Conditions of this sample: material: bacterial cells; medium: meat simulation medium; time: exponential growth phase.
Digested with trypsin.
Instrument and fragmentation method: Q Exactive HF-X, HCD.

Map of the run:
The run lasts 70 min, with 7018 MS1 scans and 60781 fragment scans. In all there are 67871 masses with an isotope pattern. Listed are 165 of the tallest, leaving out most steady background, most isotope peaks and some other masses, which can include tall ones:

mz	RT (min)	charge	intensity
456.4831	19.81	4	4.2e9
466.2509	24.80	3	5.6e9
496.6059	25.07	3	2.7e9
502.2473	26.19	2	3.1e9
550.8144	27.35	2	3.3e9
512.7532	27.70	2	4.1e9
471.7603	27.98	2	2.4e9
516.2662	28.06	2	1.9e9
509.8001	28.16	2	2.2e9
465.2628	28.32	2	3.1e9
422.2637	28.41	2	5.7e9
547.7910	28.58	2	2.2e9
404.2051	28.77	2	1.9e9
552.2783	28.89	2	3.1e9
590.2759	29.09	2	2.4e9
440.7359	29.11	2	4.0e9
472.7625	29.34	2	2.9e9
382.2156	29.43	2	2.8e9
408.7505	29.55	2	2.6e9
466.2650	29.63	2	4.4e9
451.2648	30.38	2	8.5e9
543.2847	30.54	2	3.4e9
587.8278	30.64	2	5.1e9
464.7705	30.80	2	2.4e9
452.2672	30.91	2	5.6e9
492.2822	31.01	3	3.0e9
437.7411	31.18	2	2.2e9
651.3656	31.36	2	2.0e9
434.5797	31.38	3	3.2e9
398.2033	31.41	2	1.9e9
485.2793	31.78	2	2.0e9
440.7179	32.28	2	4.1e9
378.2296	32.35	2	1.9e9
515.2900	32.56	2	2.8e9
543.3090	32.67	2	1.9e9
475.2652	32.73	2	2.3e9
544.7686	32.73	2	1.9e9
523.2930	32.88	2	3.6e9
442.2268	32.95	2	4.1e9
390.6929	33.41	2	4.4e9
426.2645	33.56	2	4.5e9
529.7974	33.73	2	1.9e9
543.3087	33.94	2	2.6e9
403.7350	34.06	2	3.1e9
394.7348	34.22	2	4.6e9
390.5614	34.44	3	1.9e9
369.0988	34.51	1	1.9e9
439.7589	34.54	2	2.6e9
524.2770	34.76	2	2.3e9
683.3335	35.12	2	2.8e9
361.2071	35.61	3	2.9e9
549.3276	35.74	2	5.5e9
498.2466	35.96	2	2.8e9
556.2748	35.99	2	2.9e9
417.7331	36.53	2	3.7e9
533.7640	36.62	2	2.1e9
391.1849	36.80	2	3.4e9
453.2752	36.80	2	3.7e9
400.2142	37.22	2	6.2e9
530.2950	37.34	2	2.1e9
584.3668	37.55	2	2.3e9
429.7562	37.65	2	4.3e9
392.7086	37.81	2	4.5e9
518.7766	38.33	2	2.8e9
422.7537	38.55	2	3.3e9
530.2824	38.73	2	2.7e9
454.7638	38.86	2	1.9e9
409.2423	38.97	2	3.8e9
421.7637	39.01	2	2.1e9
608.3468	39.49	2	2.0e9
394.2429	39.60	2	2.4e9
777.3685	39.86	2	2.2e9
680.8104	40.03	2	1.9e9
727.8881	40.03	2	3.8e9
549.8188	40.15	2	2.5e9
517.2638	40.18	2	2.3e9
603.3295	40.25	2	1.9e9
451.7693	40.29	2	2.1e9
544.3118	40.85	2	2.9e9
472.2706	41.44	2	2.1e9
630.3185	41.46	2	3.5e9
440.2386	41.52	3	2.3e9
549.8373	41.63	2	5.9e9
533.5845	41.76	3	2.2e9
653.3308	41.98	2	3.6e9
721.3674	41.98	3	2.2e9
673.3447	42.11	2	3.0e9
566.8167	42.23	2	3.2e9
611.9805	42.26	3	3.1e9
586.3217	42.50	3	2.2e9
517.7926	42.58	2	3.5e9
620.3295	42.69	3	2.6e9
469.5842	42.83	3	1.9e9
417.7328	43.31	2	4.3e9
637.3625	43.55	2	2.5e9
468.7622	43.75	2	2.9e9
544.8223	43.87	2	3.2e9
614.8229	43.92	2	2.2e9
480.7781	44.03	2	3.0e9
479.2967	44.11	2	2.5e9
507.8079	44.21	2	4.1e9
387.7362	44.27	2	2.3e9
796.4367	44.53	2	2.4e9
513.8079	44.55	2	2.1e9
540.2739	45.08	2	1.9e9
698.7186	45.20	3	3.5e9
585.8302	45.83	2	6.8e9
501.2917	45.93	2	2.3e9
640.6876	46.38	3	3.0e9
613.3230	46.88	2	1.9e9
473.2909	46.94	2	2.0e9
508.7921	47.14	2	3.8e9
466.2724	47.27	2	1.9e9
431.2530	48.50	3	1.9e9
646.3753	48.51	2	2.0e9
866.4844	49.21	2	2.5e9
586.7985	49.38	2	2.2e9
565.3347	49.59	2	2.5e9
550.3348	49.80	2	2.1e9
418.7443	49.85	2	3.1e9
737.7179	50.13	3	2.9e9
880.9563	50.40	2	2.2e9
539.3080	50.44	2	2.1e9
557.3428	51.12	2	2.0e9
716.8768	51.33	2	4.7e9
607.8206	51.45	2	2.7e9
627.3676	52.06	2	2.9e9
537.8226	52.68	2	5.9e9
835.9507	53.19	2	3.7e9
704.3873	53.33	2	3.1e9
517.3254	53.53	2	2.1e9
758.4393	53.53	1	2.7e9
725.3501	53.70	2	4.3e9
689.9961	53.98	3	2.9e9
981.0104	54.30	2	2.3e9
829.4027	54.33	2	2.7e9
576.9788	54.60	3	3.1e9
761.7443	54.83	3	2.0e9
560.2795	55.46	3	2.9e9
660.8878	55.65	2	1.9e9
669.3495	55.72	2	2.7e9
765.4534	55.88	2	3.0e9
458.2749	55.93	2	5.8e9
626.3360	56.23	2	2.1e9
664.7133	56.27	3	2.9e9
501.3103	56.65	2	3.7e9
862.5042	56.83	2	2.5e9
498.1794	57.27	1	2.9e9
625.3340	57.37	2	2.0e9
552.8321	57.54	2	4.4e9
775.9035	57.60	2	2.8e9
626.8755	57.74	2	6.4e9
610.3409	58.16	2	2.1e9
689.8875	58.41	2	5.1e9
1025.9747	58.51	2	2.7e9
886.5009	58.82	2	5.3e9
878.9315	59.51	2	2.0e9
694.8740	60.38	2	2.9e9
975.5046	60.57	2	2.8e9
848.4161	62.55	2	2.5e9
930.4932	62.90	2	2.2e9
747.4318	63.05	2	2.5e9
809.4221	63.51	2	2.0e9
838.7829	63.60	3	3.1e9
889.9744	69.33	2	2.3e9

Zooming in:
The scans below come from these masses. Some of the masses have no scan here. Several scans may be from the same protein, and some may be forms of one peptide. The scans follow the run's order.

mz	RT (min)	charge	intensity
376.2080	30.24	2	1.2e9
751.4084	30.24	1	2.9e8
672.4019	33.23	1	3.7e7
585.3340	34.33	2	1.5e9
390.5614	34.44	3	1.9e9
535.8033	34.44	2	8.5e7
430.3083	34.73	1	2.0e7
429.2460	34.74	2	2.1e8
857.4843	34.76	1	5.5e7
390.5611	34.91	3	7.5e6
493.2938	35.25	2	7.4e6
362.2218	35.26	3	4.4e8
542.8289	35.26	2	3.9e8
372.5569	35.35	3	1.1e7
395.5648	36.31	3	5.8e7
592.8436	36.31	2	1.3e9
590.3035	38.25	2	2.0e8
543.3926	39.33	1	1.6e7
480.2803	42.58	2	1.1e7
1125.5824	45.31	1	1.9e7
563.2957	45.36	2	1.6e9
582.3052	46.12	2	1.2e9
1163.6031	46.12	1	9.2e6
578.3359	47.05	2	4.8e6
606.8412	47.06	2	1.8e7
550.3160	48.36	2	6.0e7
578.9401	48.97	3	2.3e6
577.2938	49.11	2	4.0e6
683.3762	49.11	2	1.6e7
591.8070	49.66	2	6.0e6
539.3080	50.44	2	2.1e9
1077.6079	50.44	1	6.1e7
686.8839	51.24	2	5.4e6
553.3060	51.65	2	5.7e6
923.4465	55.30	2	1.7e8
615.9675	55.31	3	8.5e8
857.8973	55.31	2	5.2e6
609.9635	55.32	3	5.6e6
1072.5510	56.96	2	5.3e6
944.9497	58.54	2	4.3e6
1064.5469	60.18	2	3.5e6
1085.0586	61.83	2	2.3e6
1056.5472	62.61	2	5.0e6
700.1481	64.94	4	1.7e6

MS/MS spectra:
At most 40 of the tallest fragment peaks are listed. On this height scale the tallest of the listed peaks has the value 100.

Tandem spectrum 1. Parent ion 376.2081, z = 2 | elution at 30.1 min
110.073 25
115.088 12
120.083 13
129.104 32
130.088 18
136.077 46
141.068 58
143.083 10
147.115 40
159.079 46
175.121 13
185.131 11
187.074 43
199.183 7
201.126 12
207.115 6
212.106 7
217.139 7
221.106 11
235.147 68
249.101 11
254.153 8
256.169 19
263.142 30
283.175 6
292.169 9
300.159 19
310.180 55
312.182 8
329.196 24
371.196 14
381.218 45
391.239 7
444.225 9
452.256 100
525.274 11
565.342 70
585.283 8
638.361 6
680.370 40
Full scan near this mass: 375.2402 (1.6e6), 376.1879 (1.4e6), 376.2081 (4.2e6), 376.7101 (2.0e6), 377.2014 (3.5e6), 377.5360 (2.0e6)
Matched peaks: 115.09 int(AA-CO), 129.10 y1-H2O, 130.09 y1-NH3, 136.08 Imm-Y, 143.08 int(AA), 147.12 y1, 159.08 a2, 185.13 int(IA), 187.07 b2, 256.17 int(IAA), 283.18 y5(2+), 292.17 y2-H2O, 300.16 b3, 310.18 y2, 371.20 b4, 381.22 y3, 452.26 y4, 565.34 y5, 680.37 y6
Match: ADIAAYK
Match probability: 99%
Next best: none in contention
Source protein: 30S ribosomal protein S1 (rpsA, A0AB35G0T7)

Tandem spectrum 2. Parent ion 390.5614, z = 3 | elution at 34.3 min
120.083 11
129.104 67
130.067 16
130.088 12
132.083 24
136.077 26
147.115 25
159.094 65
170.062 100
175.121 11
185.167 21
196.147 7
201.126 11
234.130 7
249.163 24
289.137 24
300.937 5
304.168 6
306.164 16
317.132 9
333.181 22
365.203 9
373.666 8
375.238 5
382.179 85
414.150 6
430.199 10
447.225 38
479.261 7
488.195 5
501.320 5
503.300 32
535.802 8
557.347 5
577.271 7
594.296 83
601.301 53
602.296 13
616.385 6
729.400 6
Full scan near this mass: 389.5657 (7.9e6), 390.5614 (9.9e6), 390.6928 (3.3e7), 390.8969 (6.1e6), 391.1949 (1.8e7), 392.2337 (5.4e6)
Matched peaks: 175.12 y1, 185.17 a2, 304.17 y2, 365.20 y6(2+), 479.26 y8(2+), 535.80 y9(2+), 601.30 y5, 729.40 y6
Match: VLDIKPAEER
Match probability: 90%
Next best: none in contention
Source protein: 30S ribosomal protein S1 (rpsA, A0AB35G0T7)

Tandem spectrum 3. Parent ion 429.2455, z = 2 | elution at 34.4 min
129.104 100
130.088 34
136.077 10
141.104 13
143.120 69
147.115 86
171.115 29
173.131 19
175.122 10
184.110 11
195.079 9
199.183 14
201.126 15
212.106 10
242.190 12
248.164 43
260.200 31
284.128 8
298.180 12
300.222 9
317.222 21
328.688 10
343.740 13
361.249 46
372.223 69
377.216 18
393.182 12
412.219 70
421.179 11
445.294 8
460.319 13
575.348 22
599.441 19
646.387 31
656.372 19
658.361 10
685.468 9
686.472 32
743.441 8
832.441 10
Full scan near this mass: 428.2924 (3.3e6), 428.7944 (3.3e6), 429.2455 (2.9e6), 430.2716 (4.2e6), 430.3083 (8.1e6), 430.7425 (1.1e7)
Matched peaks: 129.10 y1-H2O, 130.09 y1-NH3, 147.12 y1, 184.11 a2, 195.08 b2-NH3, 212.11 b2, 248.16 y2, 284.13 int(PAD), 361.25 y3, 372.22 y7(2+), 460.32 y4, 575.35 y5, 646.39 y6, 743.44 y7
Match: NPADVLTK
Match probability: 99%
Next best: none in contention
Source protein: 30S ribosomal protein S1 (rpsA, A0AB35G0T7)

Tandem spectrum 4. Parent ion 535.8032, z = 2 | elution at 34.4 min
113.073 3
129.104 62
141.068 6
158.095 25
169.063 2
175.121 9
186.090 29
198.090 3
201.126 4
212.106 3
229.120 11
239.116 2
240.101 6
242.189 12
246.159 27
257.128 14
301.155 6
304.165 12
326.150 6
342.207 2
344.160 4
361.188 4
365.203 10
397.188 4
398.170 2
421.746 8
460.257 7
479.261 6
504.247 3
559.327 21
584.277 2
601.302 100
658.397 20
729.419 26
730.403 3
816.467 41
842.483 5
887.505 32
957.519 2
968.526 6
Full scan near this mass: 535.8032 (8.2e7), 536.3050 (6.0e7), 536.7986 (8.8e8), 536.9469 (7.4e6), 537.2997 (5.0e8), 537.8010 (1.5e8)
Relative to scan 2, this peptide measures about 99.07 Da lighter. The two peak together, so the shorter may have broken off the longer in the ion source. Recurring here: scan 2's y1, y2, y5, y6(2+) and y8(2+).
Matched peaks: 158.10 y1-NH3, 175.12 y1, 201.13 a2, 229.12 b2, 301.16 y5(2+), 304.17 y2, 342.21 b3, 365.20 y6(2+), 421.75 y7(2+), 479.26 y8(2+), 504.25 y4, 584.28 y5-NH3, 601.30 y5, 842.48 y7, 957.52 y8
Match: LDIKPAEER
Match probability: 99%
Next best: none in contention
Source protein: 30S ribosomal protein S1 (rpsA, A0AB35G0T7)

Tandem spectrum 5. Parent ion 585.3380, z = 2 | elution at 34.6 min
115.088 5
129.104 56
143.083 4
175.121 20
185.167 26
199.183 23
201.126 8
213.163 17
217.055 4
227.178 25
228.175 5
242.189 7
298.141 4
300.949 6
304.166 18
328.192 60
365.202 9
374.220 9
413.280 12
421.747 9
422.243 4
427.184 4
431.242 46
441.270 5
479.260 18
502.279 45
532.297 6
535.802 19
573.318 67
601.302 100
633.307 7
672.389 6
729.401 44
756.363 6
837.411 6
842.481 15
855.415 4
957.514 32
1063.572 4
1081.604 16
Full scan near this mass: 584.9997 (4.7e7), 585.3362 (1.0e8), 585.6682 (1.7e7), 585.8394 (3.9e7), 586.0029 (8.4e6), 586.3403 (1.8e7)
Same neutral mass as scan 2, in a different charge state and at about the same time. Shared peaks include scan 2's y1, y2, y5, y6, y6(2+), y8(2+) and y9(2+).
Matched peaks: 175.12 y1, 185.17 a2, 213.16 b2, 242.19 int(IK), 298.14 int(PAE), 304.17 y2, 328.19 b3, 365.20 y6(2+), 421.75 y7(2+), 427.18 int(PAEE), 479.26 y8(2+), 535.80 y9(2+), 601.30 y5, 729.40 y6, 842.48 y7, 957.51 y8
Match: VLDIKPAEER
Match probability: 99%
Next best: none in contention
Source protein: 30S ribosomal protein S1 (rpsA, A0AB35G0T7)

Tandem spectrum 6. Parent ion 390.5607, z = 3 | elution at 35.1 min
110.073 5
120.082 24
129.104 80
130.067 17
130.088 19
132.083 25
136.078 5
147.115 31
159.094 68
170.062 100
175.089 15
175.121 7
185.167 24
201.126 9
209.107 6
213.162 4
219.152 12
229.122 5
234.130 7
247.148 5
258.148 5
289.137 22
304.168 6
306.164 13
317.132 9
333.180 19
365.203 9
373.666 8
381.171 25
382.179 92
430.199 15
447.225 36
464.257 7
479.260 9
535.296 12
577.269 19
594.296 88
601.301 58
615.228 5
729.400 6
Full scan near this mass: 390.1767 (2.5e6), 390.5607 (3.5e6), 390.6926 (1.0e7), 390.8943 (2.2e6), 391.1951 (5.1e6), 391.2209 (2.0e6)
The same neutral mass as scan 5, at another charge. Shared peaks include that scan's b2, y1, y2, y5, y6, y6(2+) and y8(2+).
Matched peaks: 175.12 y1, 185.17 a2, 213.16 b2, 304.17 y2, 365.20 y6(2+), 479.26 y8(2+), 601.30 y5, 729.40 y6
Match: VLDIKPAEER
Match probability: 90%
Next best: none in contention
Source protein: 30S ribosomal protein S1 (rpsA, A0AB35G0T7)

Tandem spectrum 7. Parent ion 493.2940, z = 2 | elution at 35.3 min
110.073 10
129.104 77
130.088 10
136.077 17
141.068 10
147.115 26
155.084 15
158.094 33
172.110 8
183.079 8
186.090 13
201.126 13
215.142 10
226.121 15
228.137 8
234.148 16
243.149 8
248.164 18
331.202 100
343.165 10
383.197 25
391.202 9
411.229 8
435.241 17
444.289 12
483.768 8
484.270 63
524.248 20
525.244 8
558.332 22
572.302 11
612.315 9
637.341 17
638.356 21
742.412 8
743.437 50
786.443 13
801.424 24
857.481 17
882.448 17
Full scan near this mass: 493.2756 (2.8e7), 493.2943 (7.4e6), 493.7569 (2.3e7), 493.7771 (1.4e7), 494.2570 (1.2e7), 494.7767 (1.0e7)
Against scan 3, this peptide measures about 128.10 Da heavier. Recurring here: scan 3's y1, y2 and y7.
Matched peaks: 129.10 y1-H2O, 130.09 y1-NH3, 147.12 y1, 226.12 b2-NH3, 243.15 b2, 248.16 y2, 411.23 b8-H2O(2+), 743.44 y7, 857.48 y8
Match: KNPADVLTK
Match probability: 99%
Next best: none in contention
Source protein: 30S ribosomal protein S1 (rpsA, A0AB35G0T7)

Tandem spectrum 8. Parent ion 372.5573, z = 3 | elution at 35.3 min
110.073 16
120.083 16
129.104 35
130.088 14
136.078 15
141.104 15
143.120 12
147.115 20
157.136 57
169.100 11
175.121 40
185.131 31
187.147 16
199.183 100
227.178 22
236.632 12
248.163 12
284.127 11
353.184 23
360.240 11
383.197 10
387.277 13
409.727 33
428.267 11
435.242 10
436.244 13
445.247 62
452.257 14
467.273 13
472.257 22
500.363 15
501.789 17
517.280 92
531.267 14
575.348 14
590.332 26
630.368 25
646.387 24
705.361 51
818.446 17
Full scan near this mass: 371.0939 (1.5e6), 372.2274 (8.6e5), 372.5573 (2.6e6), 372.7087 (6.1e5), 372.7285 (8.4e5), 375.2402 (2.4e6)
Matched peaks: 157.14 int(LA-CO), 175.12 y1, 185.13 int(LA), 199.18 a2, 227.18 b2, 236.63 y4-NH3(2+), 353.18 y6(2+), 360.24 y3, 409.73 y7(2+), 436.24 y8-H2O(2+), 445.25 y8(2+), 472.26 y4-NH3, 501.79 y9(2+), 590.33 y5, 705.36 y6, 818.45 y7
Match: ILALDTEKGR
Match probability: 99%
Next best: none in contention
Source protein: 30S ribosomal protein S1 (rpsA, A0AB35G0T7)

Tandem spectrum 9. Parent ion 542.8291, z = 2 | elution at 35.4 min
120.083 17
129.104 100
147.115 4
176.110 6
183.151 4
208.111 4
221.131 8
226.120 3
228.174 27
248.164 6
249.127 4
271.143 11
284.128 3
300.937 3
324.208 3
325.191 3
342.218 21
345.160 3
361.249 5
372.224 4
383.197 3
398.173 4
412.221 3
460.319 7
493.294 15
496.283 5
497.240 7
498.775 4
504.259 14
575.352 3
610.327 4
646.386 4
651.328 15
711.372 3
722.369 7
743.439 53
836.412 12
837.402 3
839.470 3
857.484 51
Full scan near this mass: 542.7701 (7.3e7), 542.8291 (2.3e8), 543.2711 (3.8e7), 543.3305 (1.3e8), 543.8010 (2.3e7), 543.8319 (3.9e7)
Against scan 7, this peptide measures about 99.07 Da heavier. The two peak together, so the shorter may have broken off the longer in the ion source. The peaks in common include scan 7's y1, y2, y7 and y8. Moved by the same mass: scan 7's b2 to 342.22 (b3 here).
Matched peaks: 129.10 y1-H2O, 147.12 y1, 228.17 b2, 248.16 y2, 284.13 int(PAD), 324.21 b3-H2O, 325.19 b3-NH3, 342.22 b3, 361.25 y3, 372.22 y7(2+), 383.20 int(PADV), 398.17 int(NPAD), 460.32 y4, 493.29 y9(2+), 496.28 int(PADVL), 575.35 y5, 646.39 y6, 743.44 y7, 839.47 y8-H2O, 857.48 y8
Match: VKNPADVLTK
Match probability: 99%
Next best: none in contention
Source protein: 30S ribosomal protein S1 (rpsA, A0AB35G0T7)
Probably co-isolated: FTNAFGSNAR (2+, m/z 542.77): 249.13 b2, 504.26 y5, 651.33 y6, 722.37 y7, 836.41 y8

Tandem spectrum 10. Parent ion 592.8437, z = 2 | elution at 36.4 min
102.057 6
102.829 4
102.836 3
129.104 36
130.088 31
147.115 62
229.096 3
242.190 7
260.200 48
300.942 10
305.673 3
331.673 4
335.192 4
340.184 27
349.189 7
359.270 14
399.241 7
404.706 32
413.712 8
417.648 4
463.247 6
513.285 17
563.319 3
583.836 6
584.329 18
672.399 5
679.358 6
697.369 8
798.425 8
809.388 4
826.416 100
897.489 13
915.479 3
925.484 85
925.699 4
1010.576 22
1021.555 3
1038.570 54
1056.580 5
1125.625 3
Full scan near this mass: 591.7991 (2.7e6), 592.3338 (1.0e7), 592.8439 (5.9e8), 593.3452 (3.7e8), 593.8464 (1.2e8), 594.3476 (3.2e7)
Matched peaks: 102.06 Imm-E, 129.10 y1-H2O, 130.09 y1-NH3, 147.12 y1, 242.19 y2-H2O, 260.20 y2, 305.67 b5(2+), 340.18 b6-H2O(2+), 349.19 b6(2+), 359.27 y3, 399.24 b3, 404.71 b7-H2O(2+), 413.71 b7(2+), 463.25 b8(2+), 513.29 b4, 583.84 precursor-H2O(2+), 584.33 precursor-NH3(2+), 672.40 y6, 679.36 b6-H2O, 697.37 b6, 798.43 a7, 809.39 b7-NH3, 826.42 b7, 897.49 y8-H2O, 915.48 y8, 925.48 b8, 1010.58 y9-H2O, 1021.56 b9-NH3, 1038.57 b9
Match: RIENPSEVLK
Match probability: 99%
Next best: none in contention
Source protein: 30S ribosomal protein S1 (rpsA, A0AB35G0T7)

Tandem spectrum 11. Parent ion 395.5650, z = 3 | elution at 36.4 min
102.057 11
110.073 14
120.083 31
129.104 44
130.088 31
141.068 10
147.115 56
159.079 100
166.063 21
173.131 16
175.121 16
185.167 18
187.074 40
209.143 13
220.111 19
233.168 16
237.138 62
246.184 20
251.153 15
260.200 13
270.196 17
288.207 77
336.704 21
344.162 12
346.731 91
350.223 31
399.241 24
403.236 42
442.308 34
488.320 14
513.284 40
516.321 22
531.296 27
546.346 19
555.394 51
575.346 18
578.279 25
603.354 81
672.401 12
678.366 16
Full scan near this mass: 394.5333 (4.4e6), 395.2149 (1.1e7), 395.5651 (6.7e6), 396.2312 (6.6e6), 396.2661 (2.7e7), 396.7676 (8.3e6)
The same neutral mass as scan 10, in a different charge state and at about the same time. Shared peaks include that scan's b3, b4, y1, y2 and y6.
Matched peaks: 102.06 Imm-E, 129.10 y1-H2O, 130.09 y1-NH3, 147.12 y1, 260.20 y2, 270.20 b2, 336.70 y6(2+), 399.24 b3, 513.28 b4, 575.35 y5, 672.40 y6
Match: RIENPSEVLK
Match probability: 99%
Next best: none in contention
Source protein: 30S ribosomal protein S1 (rpsA, A0AB35G0T7)
Probably co-isolated: VHLPVVK (2+, m/z 396.27): 237.14 b2, 246.18 y2, 350.22 b3, 442.31 y4, 546.35 b5, 555.39 y5

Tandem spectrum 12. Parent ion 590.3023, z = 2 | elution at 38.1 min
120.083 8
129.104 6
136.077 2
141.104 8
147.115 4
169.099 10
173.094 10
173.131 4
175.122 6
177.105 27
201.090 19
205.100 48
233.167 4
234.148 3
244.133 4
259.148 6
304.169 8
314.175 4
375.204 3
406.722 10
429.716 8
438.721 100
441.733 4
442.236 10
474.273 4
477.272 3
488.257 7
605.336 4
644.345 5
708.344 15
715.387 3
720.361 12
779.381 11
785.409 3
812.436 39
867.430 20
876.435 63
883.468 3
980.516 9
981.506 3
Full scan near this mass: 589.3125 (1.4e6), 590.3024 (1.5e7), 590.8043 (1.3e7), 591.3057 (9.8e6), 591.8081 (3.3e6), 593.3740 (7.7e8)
Matched peaks: 120.08 Imm-F, 141.10 int(PA-CO), 169.10 int(PA), 175.12 y1, 177.11 a2, 205.10 b2, 304.17 b3, 375.20 y3, 406.72 y8-CH4SO(2+), 429.72 y8-H2O(2+), 438.72 y8(2+), 474.27 y4, 488.26 y9(2+), 644.35 y6-CH4SO, 708.34 y6, 715.39 y7-CH4SO, 779.38 y7, 812.44 y8-CH4SO, 876.44 b9
Match: GFVPASM[Oxidation]VAER
Match probability: 99%
Next best: none in contention
Source protein: 30S ribosomal protein S1 (rpsA, A0AB35G0T7)
Probably co-isolated: AEIFDQSGSVK (2+, m/z 590.80): 147.12 y1, 201.09 b2, 314.18 b3, 477.27 y5, 605.34 y6, 720.36 y7, 867.43 y8, 980.52 y9

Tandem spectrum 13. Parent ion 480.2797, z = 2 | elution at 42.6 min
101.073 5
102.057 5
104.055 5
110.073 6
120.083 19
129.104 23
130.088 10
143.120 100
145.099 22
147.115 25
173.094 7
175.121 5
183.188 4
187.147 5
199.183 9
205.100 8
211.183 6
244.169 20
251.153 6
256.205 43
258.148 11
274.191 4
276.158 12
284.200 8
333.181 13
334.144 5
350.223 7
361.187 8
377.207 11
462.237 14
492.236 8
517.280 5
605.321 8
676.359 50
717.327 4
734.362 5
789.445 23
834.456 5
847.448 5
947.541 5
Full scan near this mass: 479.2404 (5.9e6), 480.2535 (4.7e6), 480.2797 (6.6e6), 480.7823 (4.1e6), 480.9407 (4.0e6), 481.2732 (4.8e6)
Matched peaks: 102.06 Imm-E, 129.10 y1-H2O, 130.09 y1-NH3, 143.12 a1, 147.12 y1, 256.21 a2, 258.15 y2-H2O, 276.16 y2, 284.20 b2, 377.21 y3, 492.24 y4, 605.32 y5, 676.36 y6, 789.45 y7
Match: [Carbamidomethyl]-ILALDTEK
Match probability: 85%
Next best: another sequence or form (15%)
Source protein: 30S ribosomal protein S1 (rpsA, A0AB35G0T7)

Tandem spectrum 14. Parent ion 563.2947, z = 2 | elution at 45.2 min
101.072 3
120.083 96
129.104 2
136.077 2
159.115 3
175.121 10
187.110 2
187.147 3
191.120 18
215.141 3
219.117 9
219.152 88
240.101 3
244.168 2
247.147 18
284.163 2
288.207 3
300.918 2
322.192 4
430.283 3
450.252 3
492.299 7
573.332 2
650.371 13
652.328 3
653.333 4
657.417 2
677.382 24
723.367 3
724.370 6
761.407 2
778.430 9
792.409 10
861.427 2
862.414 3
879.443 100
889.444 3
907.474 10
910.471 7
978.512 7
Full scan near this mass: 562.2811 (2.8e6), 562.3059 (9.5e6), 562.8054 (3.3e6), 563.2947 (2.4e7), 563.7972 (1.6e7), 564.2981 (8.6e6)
Matched peaks: 101.07 Imm-Q, 120.08 Imm-F, 159.12 int(VS-CO), 175.12 y1, 187.11 int(VS), 219.15 a2, 247.15 b2, 322.19 y2, 450.25 y3, 677.38 y5, 792.41 y6, 861.43 y7-H2O, 862.41 y7-NH3, 879.44 y7, 978.51 y8
Match: FVSDLNQFR
Match probability: 99%
Next best: none in contention
Source protein: 30S ribosomal protein S1 (rpsA, A0AB35G0T7)

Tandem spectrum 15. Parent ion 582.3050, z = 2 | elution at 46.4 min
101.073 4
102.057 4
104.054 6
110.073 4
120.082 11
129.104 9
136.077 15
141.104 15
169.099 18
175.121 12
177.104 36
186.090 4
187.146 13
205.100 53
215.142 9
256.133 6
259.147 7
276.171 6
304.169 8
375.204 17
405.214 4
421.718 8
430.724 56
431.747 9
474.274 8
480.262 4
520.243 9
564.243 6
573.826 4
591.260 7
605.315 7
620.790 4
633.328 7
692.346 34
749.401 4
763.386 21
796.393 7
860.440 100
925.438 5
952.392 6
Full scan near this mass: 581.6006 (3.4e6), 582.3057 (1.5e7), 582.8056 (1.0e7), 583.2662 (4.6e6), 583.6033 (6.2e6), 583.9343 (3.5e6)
Against scan 12, this peptide measures about 15.99 Da lighter. The peaks in common include scan 12's b2, b3, y1, y3 and y4. Moved by the same mass, divided by the ion's charge: that scan's b9 to 860.44, y6 to 692.35, y7 to 763.39, y8(2+) to 430.72, y9(2+) to 480.26.
Matched peaks: 102.06 Imm-E, 104.05 Imm-M, 120.08 Imm-F, 141.10 int(PA-CO), 169.10 int(PA), 175.12 y1, 177.10 a2, 205.10 b2, 256.13 int(PAS), 276.17 a3, 304.17 b3, 375.20 y3, 421.72 y8-H2O(2+), 430.72 y8(2+), 474.27 y4, 480.26 y9(2+), 605.32 y5, 692.35 y6, 763.39 y7, 860.44 b9
Match: GFVPASMVAER
Match probability: 99%
Next best: none in contention
Source protein: 30S ribosomal protein S1 (rpsA, A0AB35G0T7)

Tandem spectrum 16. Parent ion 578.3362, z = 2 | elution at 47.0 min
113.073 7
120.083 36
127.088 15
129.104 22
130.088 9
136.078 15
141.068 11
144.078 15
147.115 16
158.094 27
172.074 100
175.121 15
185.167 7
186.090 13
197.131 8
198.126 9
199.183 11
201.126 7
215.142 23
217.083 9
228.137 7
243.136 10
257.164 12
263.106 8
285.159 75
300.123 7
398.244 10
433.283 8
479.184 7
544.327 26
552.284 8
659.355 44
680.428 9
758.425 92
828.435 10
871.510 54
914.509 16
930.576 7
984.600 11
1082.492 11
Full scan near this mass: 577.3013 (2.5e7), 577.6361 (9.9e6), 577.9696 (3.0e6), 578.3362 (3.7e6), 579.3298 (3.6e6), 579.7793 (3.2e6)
Matched peaks: 144.08 a2, 158.09 y1-NH3, 172.07 b2, 175.12 y1, 257.16 a3, 285.16 b3, 398.24 b4, 544.33 y5, 659.36 y6, 758.43 y7, 871.51 y8, 984.60 y9
Match: [Carbamidomethyl]-GGLIVDVNGVR
Match probability: 70%
Next best: another sequence or form (30%)
Source protein: 30S ribosomal protein S1 (rpsA, A0AB35G0T7), if the peptide is right

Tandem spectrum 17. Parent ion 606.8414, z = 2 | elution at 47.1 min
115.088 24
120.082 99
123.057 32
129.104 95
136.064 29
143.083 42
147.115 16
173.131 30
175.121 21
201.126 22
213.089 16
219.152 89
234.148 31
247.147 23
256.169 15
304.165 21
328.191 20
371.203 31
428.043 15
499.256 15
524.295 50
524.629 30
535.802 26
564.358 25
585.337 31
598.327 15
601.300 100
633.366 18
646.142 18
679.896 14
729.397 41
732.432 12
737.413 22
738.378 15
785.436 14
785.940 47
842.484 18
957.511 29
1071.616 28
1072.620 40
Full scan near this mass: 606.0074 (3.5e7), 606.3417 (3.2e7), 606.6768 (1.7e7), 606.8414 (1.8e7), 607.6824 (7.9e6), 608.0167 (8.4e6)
Against scan 2, this peptide measures about 43.01 Da heavier. Recurring here: scan 2's y1, y2, y5, y6 and y9(2+).
Matched peaks: 115.09 a1, 143.08 b1, 175.12 y1, 256.17 b2, 304.17 y2, 535.80 y9(2+), 598.33 precursor-NH3(2+), 601.30 y5, 729.40 y6, 842.48 y7, 957.51 y8
Match: [Carbamyl]-VLDIKPAEER
Match probability: 85%
Next best: another sequence or form (15%)
Source protein: 30S ribosomal protein S1 (rpsA, A0AB35G0T7)

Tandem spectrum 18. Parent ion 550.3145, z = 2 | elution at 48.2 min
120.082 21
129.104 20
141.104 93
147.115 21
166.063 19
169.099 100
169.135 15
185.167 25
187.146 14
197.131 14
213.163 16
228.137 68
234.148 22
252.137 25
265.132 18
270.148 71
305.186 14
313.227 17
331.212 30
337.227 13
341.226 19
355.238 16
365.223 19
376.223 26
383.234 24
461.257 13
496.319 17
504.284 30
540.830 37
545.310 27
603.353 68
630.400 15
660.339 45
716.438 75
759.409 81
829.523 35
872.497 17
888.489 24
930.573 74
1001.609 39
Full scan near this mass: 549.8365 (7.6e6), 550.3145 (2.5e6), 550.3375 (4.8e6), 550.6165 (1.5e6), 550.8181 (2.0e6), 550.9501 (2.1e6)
Matched peaks: 228.14 b3, 313.23 a4, 331.21 y3, 341.23 b4, 545.31 y5, 660.34 y6, 759.41 y7, 872.50 y8
Match: GGLIVDVN[Deamidated]GVR
Match probability: 98%
Next best: none in contention
Source protein: 30S ribosomal protein S1 (rpsA, A0AB35G0T7)

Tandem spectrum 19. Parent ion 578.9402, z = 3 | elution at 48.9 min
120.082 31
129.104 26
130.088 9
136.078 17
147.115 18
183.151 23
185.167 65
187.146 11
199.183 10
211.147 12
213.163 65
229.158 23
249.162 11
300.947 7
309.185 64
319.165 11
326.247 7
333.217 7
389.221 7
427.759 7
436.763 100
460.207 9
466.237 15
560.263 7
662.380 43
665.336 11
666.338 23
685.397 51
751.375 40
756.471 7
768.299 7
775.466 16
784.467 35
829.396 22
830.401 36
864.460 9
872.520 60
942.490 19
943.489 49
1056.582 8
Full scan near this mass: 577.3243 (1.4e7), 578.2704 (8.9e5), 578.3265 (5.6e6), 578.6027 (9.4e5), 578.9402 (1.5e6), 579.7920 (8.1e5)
Matched peaks: 120.08 Imm-F, 129.10 y1-H2O, 130.09 y1-NH3, 147.12 y1, 319.17 y3, 466.24 y4, 751.38 y7, 768.30 b8, 864.46 y8
Match: QHGDDSGATLGDIFGDK via the M+2 peak
Match probability: 90%
Next best: none in contention
Source protein: 30S ribosomal protein S1 (rpsA, A0AB35G0T7)

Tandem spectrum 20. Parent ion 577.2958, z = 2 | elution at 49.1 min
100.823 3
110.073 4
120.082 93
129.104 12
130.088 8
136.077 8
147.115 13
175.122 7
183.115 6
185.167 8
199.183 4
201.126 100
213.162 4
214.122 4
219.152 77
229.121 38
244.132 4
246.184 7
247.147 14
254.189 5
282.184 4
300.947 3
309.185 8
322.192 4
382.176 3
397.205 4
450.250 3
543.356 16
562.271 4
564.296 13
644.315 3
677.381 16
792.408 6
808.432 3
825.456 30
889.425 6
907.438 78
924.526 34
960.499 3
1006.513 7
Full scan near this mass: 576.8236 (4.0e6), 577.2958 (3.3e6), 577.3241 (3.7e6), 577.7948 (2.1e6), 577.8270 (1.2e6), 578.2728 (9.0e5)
Relative to scan 14, the neutral mass is about 28.00 Da heavier. The peaks in common include that scan's b2, y1, y2, y3, y5 and y6. Shifted by that mass: that scan's y7 to 907.44, y8 to 1006.51.
Matched peaks: 120.08 Imm-F, 175.12 y1, 201.13 int(DL-CO), 219.15 a2, 229.12 int(DL), 247.15 b2, 322.19 y2, 450.25 y3, 564.30 y4, 677.38 y5, 792.41 y6, 889.43 y7-H2O, 907.44 y7, 1006.51 y8
Match: FVS[Formyl]DLNQFR
Match probability: 90%
Next best: none in contention
Source protein: 30S ribosomal protein S1 (rpsA, A0AB35G0T7)

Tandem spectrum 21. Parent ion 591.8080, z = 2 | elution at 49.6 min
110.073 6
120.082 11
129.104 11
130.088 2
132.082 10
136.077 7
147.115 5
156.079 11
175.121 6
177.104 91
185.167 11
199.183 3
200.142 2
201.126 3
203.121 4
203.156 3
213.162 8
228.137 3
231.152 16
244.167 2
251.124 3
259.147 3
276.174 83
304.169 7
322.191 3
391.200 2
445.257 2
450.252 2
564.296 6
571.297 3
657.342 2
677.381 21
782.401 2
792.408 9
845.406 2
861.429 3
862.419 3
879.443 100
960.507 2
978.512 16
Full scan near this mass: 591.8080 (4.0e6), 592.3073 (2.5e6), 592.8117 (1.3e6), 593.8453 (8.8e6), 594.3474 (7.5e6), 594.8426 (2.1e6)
Compared with scan 14, the neutral mass is about 57.03 Da heavier. The peaks in common include that scan's y1, y2, y3, y5, y6, y7 and y8. Moved by the same mass: scan 14's b2 to 304.17.
Matched peaks: 120.08 Imm-F, 175.12 y1, 177.10 a1, 200.14 int(LN-CO), 228.14 int(LN), 276.17 a2, 304.17 b2, 322.19 y2, 391.20 b3, 450.25 y3, 564.30 y4, 677.38 y5, 792.41 y6, 861.43 y7-H2O, 862.42 y7-NH3, 879.44 y7, 960.51 y8-H2O, 978.51 y8
Match: [Carbamidomethyl]-FVSDLNQFR
Match probability: 80%
Next best: another sequence or form (20%)
Source protein: 30S ribosomal protein S1 (rpsA, A0AB35G0T7), if the peptide is right

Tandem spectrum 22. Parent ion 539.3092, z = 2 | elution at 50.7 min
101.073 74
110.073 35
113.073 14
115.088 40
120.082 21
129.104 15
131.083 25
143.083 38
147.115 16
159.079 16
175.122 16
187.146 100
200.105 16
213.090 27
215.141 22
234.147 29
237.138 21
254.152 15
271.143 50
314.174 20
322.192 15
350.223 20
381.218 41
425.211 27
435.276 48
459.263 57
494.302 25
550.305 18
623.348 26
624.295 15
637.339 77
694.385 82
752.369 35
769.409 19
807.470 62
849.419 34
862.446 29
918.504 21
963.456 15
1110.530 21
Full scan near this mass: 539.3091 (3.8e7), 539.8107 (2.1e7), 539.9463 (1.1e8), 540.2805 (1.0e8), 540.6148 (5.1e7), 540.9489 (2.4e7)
Matched peaks: 101.07 Imm-Q, 115.09 a2, 120.08 Imm-F, 129.10 y1-H2O, 143.08 b2, 147.12 y1, 234.15 y2, 271.14 b3, 314.17 int(LAE), 381.22 y3, 459.26 y8-H2O(2+), 494.30 y4, 623.35 y5, 694.39 y6, 807.47 y7, 918.50 y8-NH3
Match: AAQLAEIFSK
Match probability: 99%
Next best: none in contention
Source protein: 30S ribosomal protein S1 (rpsA, A0AB35G0T7)
Probably co-isolated: GTIVHFNPDSDIFR (3+, m/z 539.95): 159.08 b2, 175.12 y1, 322.19 y2, 435.28 y3, 550.31 y4, 637.34 y5, 752.37 y6, 769.41 b7, 849.42 y7, 1110.53 y9

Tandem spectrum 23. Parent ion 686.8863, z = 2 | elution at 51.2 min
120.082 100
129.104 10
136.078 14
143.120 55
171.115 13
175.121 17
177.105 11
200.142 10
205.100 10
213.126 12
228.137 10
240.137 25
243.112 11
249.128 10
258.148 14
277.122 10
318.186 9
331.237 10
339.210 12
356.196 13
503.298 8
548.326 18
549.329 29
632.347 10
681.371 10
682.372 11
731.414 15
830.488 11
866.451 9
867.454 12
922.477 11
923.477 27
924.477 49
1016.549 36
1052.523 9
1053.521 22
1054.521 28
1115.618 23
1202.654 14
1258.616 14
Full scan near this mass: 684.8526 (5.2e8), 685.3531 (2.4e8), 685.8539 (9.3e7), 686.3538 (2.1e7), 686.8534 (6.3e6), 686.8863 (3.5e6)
Matched peaks: 143.12 a1, 171.12 b1, 175.12 y1, 240.14 b2-H2O, 258.15 b2, 339.21 b3-H2O, 503.30 y5, 632.35 y6, 731.41 y7, 830.49 y8, 1016.55 y10, 1115.62 y11, 1202.65 y12
Match: [Carbamidomethyl]-LSVGEVVEGTVAR
Match probability: 85%
Next best: another sequence or form (15%)
Source protein: 30S ribosomal protein S1 (rpsA, A0AB35G0T7)

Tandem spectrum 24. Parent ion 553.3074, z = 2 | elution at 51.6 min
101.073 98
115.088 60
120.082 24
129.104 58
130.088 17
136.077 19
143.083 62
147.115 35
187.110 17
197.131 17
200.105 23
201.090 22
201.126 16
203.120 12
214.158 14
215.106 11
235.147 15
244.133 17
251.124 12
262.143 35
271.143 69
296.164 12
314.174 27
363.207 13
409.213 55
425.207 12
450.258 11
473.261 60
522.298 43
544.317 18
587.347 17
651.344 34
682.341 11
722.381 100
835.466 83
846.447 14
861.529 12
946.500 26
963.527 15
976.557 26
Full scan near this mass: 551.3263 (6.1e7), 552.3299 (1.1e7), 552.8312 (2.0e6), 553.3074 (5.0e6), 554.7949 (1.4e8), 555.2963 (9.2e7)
Compared with scan 22, this peptide measures about 28.00 Da heavier. Shared peaks include that scan's b2, b3 and y1. Shifted by that mass: scan 22's y2 to 262.14, y3 to 409.21, y4 to 522.30, y5 to 651.34, y6 to 722.38.
Matched peaks: 101.07 Imm-Q, 115.09 a2, 120.08 Imm-F, 129.10 y1-H2O, 130.09 y1-NH3, 143.08 b2, 147.12 y1, 200.11 int(AQ), 201.09 int(AE), 244.13 y2-H2O, 262.14 y2, 271.14 b3, 296.16 int(LAE-H2O), 314.17 int(LAE), 409.21 y3, 473.26 y8-H2O(2+), 522.30 y4, 651.34 y5, 722.38 y6, 835.47 y7, 946.50 y8-NH3, 963.53 y8
Match: AAQLAEIFS[Formyl]K
Match probability: 90%
Next best: none in contention
Source protein: 30S ribosomal protein S1 (rpsA, A0AB35G0T7)

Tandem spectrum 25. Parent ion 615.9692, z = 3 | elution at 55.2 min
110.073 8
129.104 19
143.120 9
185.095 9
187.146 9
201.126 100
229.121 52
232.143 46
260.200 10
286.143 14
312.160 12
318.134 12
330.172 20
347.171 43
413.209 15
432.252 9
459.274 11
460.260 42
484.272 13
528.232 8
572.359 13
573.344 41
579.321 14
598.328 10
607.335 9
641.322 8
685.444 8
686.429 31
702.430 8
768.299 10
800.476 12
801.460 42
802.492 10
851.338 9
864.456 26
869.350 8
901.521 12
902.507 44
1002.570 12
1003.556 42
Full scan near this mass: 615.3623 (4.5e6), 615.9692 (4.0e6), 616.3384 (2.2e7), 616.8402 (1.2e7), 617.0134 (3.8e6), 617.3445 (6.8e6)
Matched peaks: 110.07 Imm-H, 260.20 y2, 432.25 y4, 579.32 y5, 768.30 b8, 851.34 b9-H2O, 864.46 y8, 869.35 b9
Match: QHGDDSGATLGDIFGDKL
Match probability: 90%
Next best: none in contention
Source protein: 30S ribosomal protein S1 (rpsA, A0AB35G0T7)
Probably co-isolated: DLTTDLLINGR (2+, m/z 615.85): 229.12 b2, 232.14 y2, 330.17 b3, 459.27 y4, 572.36 y5, 685.44 y6, 800.48 y7, 901.52 y8, 1002.57 y9

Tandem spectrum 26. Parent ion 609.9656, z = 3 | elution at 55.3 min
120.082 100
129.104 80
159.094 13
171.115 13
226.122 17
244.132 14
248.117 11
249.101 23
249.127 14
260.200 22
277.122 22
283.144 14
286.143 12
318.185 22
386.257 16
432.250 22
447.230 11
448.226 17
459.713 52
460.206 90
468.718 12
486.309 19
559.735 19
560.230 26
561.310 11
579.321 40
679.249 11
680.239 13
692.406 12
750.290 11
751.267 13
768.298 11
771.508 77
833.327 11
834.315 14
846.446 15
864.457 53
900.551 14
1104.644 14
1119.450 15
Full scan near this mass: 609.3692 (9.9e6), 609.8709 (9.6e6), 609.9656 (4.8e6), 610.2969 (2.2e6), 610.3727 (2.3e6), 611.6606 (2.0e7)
Matched peaks: 120.08 Imm-F, 171.12 int(LG), 244.13 int(DK), 248.12 b2-H2O, 249.10 b2-NH3, 260.20 y2, 286.14 int(LGD), 318.19 int(IFG), 432.25 y4, 448.23 int(FGDK), 559.74 b12-H2O(2+), 560.23 b12-NH3(2+), 561.31 y5-H2O, 579.32 y5, 679.25 b7-H2O, 680.24 b7-NH3, 692.41 y6, 750.29 b8-H2O, 751.27 b8-NH3, 768.30 b8, 833.33 b9-H2O, 834.32 b9-NH3, 846.45 y8-H2O, 864.46 y8, 1119.45 b12-NH3
Match: QHGDDSGAT[Dehydrated]LGDIFGDKL
Match probability: 40%
Next best: another sequence or form (60%)
Source protein: 30S ribosomal protein S1 (rpsA, A0AB35G0T7), if the peptide is right

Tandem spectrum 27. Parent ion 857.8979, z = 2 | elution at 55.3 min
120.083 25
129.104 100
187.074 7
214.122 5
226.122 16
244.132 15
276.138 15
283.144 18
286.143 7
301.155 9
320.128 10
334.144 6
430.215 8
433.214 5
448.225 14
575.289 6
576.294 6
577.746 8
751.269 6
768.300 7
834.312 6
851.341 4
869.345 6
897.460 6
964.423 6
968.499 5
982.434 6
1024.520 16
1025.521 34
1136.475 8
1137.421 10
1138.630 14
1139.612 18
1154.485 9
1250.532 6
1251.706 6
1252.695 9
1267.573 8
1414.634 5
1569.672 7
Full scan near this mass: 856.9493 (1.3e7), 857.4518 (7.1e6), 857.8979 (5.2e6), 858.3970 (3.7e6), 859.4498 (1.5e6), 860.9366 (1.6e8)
Matched peaks: 120.08 Imm-F, 129.10 y1-H2O, 226.12 y2-H2O, 244.13 y2, 283.14 y3-H2O, 286.14 int(LGD), 301.16 y3, 430.22 y4-H2O, 433.21 int(GDIF), 448.23 y4, 577.75 b12(2+), 751.27 b8-NH3, 768.30 b8, 851.34 b9-H2O, 869.35 b9, 964.42 b10-H2O, 982.43 b10, 1136.48 b12-H2O, 1154.49 b12, 1267.57 b13, 1414.63 b14
Match: QHGDDSGATLGDIFGD[Dehydrated]K
Match probability: 40%
Next best: another sequence or form (60%)
Source protein: 30S ribosomal protein S1 (rpsA, A0AB35G0T7), if the peptide is right

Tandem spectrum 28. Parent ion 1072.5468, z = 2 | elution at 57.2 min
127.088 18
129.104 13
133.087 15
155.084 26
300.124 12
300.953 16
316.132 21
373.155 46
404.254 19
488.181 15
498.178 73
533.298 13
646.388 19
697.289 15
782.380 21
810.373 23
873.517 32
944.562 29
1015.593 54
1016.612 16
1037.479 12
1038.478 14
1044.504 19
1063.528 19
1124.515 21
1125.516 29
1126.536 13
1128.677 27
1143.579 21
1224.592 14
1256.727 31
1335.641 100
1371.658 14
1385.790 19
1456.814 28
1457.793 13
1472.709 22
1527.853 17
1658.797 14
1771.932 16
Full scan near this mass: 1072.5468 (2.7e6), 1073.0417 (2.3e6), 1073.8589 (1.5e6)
Matched peaks: 127.09 a2, 129.10 y1-H2O, 155.08 b2, 316.13 int(PW[Dioxidation]), 373.16 b3, 404.25 y4, 488.18 b4, 533.30 y5, 646.39 y6, 873.52 y9, 944.56 y10, 1015.59 y11, 1063.53 precursor-H2O(2+), 1128.68 y12, 1256.73 y13, 1385.79 y14, 1456.81 y15, 1527.85 y16, 1771.93 y18
Match: GPW[Dioxidation]DEAAEQIAAGAVLEGTVK
Match probability: 90%
Next best: none in contention
Source protein: 30S ribosomal protein S1 (rpsA, A0AB35G0T7)

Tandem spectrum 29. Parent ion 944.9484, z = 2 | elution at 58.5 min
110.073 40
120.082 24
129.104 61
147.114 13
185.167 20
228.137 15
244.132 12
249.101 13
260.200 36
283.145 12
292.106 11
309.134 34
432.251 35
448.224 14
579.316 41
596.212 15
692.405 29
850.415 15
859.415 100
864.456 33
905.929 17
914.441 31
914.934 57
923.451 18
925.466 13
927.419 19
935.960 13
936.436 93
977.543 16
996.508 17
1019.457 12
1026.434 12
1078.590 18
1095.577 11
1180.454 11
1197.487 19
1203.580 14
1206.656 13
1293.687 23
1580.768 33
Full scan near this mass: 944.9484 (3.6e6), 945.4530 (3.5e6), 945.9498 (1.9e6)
Against scan 25, the neutral mass is about 43.00 Da heavier. Shared peaks include that scan's y2, y4, y5 and y8.
Matched peaks: 110.07 Imm-H, 120.08 Imm-F, 244.13 int(DK), 260.20 y2, 292.11 b2-NH3, 309.13 b2, 432.25 y4, 448.22 int(FGDK), 579.32 y5, 596.21 b5, 692.41 y6, 850.42 y17-H2O(2+), 859.42 y17(2+), 864.46 y8, 936.44 precursor-NH3(2+), 977.54 y9, 1078.59 y10, 1180.45 b12-NH3, 1197.49 b12, 1206.66 y12, 1293.69 y13, 1580.77 y16
Match: [Carbamyl]-QHGDDSGATLGDIFGDKL
Match probability: 55%
Next best: another sequence or form (45%)
Source protein: 30S ribosomal protein S1 (rpsA, A0AB35G0T7), if the peptide is right

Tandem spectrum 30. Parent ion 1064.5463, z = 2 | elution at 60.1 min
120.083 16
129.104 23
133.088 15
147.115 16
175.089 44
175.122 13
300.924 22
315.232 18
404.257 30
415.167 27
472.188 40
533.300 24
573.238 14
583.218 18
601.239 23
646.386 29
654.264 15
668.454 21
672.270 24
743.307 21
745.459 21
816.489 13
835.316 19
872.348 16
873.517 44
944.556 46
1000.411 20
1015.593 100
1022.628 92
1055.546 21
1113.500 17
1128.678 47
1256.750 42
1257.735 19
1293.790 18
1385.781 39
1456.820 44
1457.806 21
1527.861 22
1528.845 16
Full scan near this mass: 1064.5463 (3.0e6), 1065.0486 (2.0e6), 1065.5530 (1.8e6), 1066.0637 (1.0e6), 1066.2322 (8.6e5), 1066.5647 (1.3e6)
Relative to scan 28, this peptide measures about 16.00 Da lighter. Recurring here: scan 28's y9, y10, y11, y12, y13, y14, y15 and y16. Moved by the same mass: that scan's b4 to 472.19.
Matched peaks: 129.10 y1-H2O, 147.12 y1, 404.26 y4, 415.17 int(PW[Oxidation]D), 472.19 b4, 533.30 y5, 573.24 a5, 583.22 b5-H2O, 601.24 b5, 646.39 y6, 654.26 b6-H2O, 672.27 b6, 743.31 b7, 745.46 y7, 816.49 y8, 872.35 b8, 873.52 y9, 944.56 y10, 1000.41 b9, 1015.59 y11, 1055.55 precursor-H2O(2+), 1113.50 b10, 1128.68 y12, 1256.75 y13, 1385.78 y14, 1456.82 y15, 1527.86 y16
Match: GPW[Oxidation]DEAAEQIAAGAVLEGTVK
Match probability: 70%
Next best: another sequence or form (30%)
Source protein: 30S ribosomal protein S1 (rpsA, A0AB35G0T7), if the peptide is right

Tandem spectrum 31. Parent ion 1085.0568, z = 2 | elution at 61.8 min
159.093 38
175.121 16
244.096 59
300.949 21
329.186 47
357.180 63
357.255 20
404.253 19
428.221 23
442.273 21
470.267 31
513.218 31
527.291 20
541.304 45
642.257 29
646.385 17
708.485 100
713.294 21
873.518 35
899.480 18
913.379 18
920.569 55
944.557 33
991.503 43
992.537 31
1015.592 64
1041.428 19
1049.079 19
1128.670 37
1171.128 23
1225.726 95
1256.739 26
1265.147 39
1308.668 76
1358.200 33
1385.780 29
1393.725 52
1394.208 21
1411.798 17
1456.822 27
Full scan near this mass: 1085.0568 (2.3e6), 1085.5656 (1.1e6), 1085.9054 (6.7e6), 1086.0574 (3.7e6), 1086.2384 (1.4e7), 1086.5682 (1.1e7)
Relative to scan 28, this peptide measures about 25.02 Da heavier. Recurring here: scan 28's y6, y9, y10, y11, y12, y13, y14 and y15.
Matched peaks: 159.09 Imm-W, 404.25 y4, 513.22 b4, 642.26 b5, 646.39 y6, 713.29 b6, 873.52 y9, 913.38 b8, 944.56 y10, 1015.59 y11, 1041.43 b9, 1128.67 y12, 1256.74 y13, 1385.78 y14, 1456.82 y15
Match: [Carbamidomethyl]-GPWDEAAEQIAAGAVLEGTVK
Match probability: 55%
Next best: GPWD[Carbamidomethyl]EAAEQIAAGAVLEGTVK (10%); another sequence or form (35%)
Source protein: 30S ribosomal protein S1 (rpsA, A0AB35G0T7), if the peptide is right

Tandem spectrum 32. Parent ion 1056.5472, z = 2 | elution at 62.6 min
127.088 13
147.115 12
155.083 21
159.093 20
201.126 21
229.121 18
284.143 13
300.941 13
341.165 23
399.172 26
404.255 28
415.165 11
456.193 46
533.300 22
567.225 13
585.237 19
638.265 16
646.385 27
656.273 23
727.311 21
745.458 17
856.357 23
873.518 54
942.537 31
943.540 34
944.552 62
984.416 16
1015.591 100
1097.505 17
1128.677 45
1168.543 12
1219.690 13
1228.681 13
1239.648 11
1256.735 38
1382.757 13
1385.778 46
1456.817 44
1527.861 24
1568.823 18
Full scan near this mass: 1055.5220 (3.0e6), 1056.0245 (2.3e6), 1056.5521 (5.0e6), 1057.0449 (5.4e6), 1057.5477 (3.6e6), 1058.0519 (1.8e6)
Compared with scan 28, this peptide measures about 32.00 Da lighter. Recurring here: scan 28's y9, y10, y11, y12, y13, y14, y15 and y16. Shifted by that mass: that scan's b3 to 341.17, b4 to 456.19.
Matched peaks: 127.09 a2, 147.12 y1, 155.08 b2, 159.09 Imm-W, 201.13 int(TV), 284.14 int(PW), 341.17 b3, 399.17 int(PWD), 404.26 y4, 456.19 b4, 533.30 y5, 567.23 b5-H2O, 585.24 b5, 638.27 b6-H2O, 646.39 y6, 656.27 b6, 727.31 b7, 745.46 y7, 856.36 b8, 873.52 y9, 944.55 y10, 984.42 b9, 1015.59 y11, 1097.51 b10, 1128.68 y12, 1168.54 b11, 1256.74 y13, 1385.78 y14, 1456.82 y15, 1527.86 y16
Match: GPWDEAAEQIAAGAVLEGTVK
Match probability: 99%
Next best: none in contention
Source protein: 30S ribosomal protein S1 (rpsA, A0AB35G0T7)

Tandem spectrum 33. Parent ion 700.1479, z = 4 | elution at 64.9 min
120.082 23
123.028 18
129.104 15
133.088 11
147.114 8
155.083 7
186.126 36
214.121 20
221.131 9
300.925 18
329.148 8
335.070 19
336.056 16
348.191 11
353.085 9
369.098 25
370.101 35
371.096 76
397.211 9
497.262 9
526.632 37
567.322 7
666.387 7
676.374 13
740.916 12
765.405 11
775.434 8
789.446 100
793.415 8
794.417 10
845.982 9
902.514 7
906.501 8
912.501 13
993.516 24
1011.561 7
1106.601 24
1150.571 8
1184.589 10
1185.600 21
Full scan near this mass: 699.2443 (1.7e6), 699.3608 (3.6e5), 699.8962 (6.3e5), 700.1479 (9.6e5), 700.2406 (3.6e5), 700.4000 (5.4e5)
Matched peaks: 120.08 Imm-F, 129.10 y1-H2O, 147.11 y1, 155.08 int(PG), 348.19 y3, 397.21 int(PGIE), 497.26 b9(2+), 526.63 y15(3+), 567.32 int(PGIEGL), 676.37 y6, 740.92 y14(2+), 765.41 b7, 775.43 y7, 789.45 y15(2+), 845.98 y16(2+), 912.50 y8, 993.52 b9, 1011.56 y9, 1106.60 b10
Match: VKDFGAFVEILPGIEGLVHVSQISNK via the M+1 peak
Match probability: 90%
Next best: none in contention
Source protein: 30S ribosomal protein S1 (rpsA, A0AB35G0T7)

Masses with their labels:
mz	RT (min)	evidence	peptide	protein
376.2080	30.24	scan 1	ADIAAYK	rpsA
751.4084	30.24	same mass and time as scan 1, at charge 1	ADIAAYK	rpsA
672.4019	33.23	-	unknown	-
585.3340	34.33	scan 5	VLDIKPAEER	rpsA
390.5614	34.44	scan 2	VLDIKPAEER	rpsA
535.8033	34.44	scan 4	LDIKPAEER	rpsA
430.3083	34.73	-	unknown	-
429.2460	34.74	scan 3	NPADVLTK	rpsA
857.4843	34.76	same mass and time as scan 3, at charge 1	NPADVLTK	rpsA
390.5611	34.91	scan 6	VLDIKPAEER	rpsA
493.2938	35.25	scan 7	KNPADVLTK	rpsA
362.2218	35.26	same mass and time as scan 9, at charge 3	VKNPADVLTK	rpsA
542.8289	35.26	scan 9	VKNPADVLTK	rpsA
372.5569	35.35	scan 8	ILALDTEKGR	rpsA
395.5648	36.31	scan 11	RIENPSEVLK	rpsA
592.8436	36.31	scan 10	RIENPSEVLK	rpsA
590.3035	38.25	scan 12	GFVPASM[Oxidation]VAER	rpsA
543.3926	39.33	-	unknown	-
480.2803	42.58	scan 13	[Carbamidomethyl]-ILALDTEK	rpsA
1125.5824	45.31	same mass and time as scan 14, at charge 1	FVSDLNQFR	rpsA
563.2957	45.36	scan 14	FVSDLNQFR	rpsA
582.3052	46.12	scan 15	GFVPASMVAER	rpsA
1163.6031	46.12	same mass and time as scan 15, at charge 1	GFVPASMVAER	rpsA
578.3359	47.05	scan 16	[Carbamidomethyl]-GGLIVDVNGVR (uncertain)	rpsA, if the peptide is right
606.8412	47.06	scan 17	[Carbamyl]-VLDIKPAEER	rpsA
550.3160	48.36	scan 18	GGLIVDVN[Deamidated]GVR	rpsA
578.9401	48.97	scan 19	QHGDDSGATLGDIFGDK via the M+2 peak	rpsA
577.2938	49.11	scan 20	FVS[Formyl]DLNQFR	rpsA
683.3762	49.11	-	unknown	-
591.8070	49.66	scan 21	[Carbamidomethyl]-FVSDLNQFR (uncertain)	rpsA, if the peptide is right
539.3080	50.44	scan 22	AAQLAEIFSK	rpsA
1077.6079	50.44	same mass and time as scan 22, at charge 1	AAQLAEIFSK	rpsA
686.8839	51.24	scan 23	[Carbamidomethyl]-LSVGEVVEGTVAR	rpsA
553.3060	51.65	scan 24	AAQLAEIFS[Formyl]K	rpsA
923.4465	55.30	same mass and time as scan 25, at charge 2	QHGDDSGATLGDIFGDKL	rpsA
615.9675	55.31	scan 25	QHGDDSGATLGDIFGDKL	rpsA
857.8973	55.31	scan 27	QHGDDSGATLGDIFGD[Dehydrated]K (only a guess)	rpsA, if the peptide is right
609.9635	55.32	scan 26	QHGDDSGAT[Dehydrated]LGDIFGDKL (only a guess)	rpsA, if the peptide is right
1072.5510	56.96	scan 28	GPW[Dioxidation]DEAAEQIAAGAVLEGTVK	rpsA
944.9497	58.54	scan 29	[Carbamyl]-QHGDDSGATLGDIFGDKL (uncertain)	rpsA, if the peptide is right
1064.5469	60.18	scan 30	GPW[Oxidation]DEAAEQIAAGAVLEGTVK (uncertain)	rpsA, if the peptide is right
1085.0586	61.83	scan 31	[Carbamidomethyl]-GPWDEAAEQIAAGAVLEGTVK (uncertain)	rpsA, if the peptide is right
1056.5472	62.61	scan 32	GPWDEAAEQIAAGAVLEGTVK	rpsA
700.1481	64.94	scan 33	VKDFGAFVEILPGIEGLVHVSQISNK via the M+1 peak	rpsA

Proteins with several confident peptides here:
- Scans 1, 2, 3, 4, 5, 6, 7, 8, 9, 10, 11, 12, 13, 14, 15, 17, 18, 19, 20, 22, 23, 24, 25, 28, 32 and 33: 18 peptides of 30S ribosomal protein S1 (rpsA, A0AB35G0T7). These scans cover residues 124-154, 185-207, 234-243, 251-260, 271-291, 293-328, 337-346 and 373-397 of its 397 residues. Scans 16, 21, 26, 27, 29, 30 and 31 may belong here too.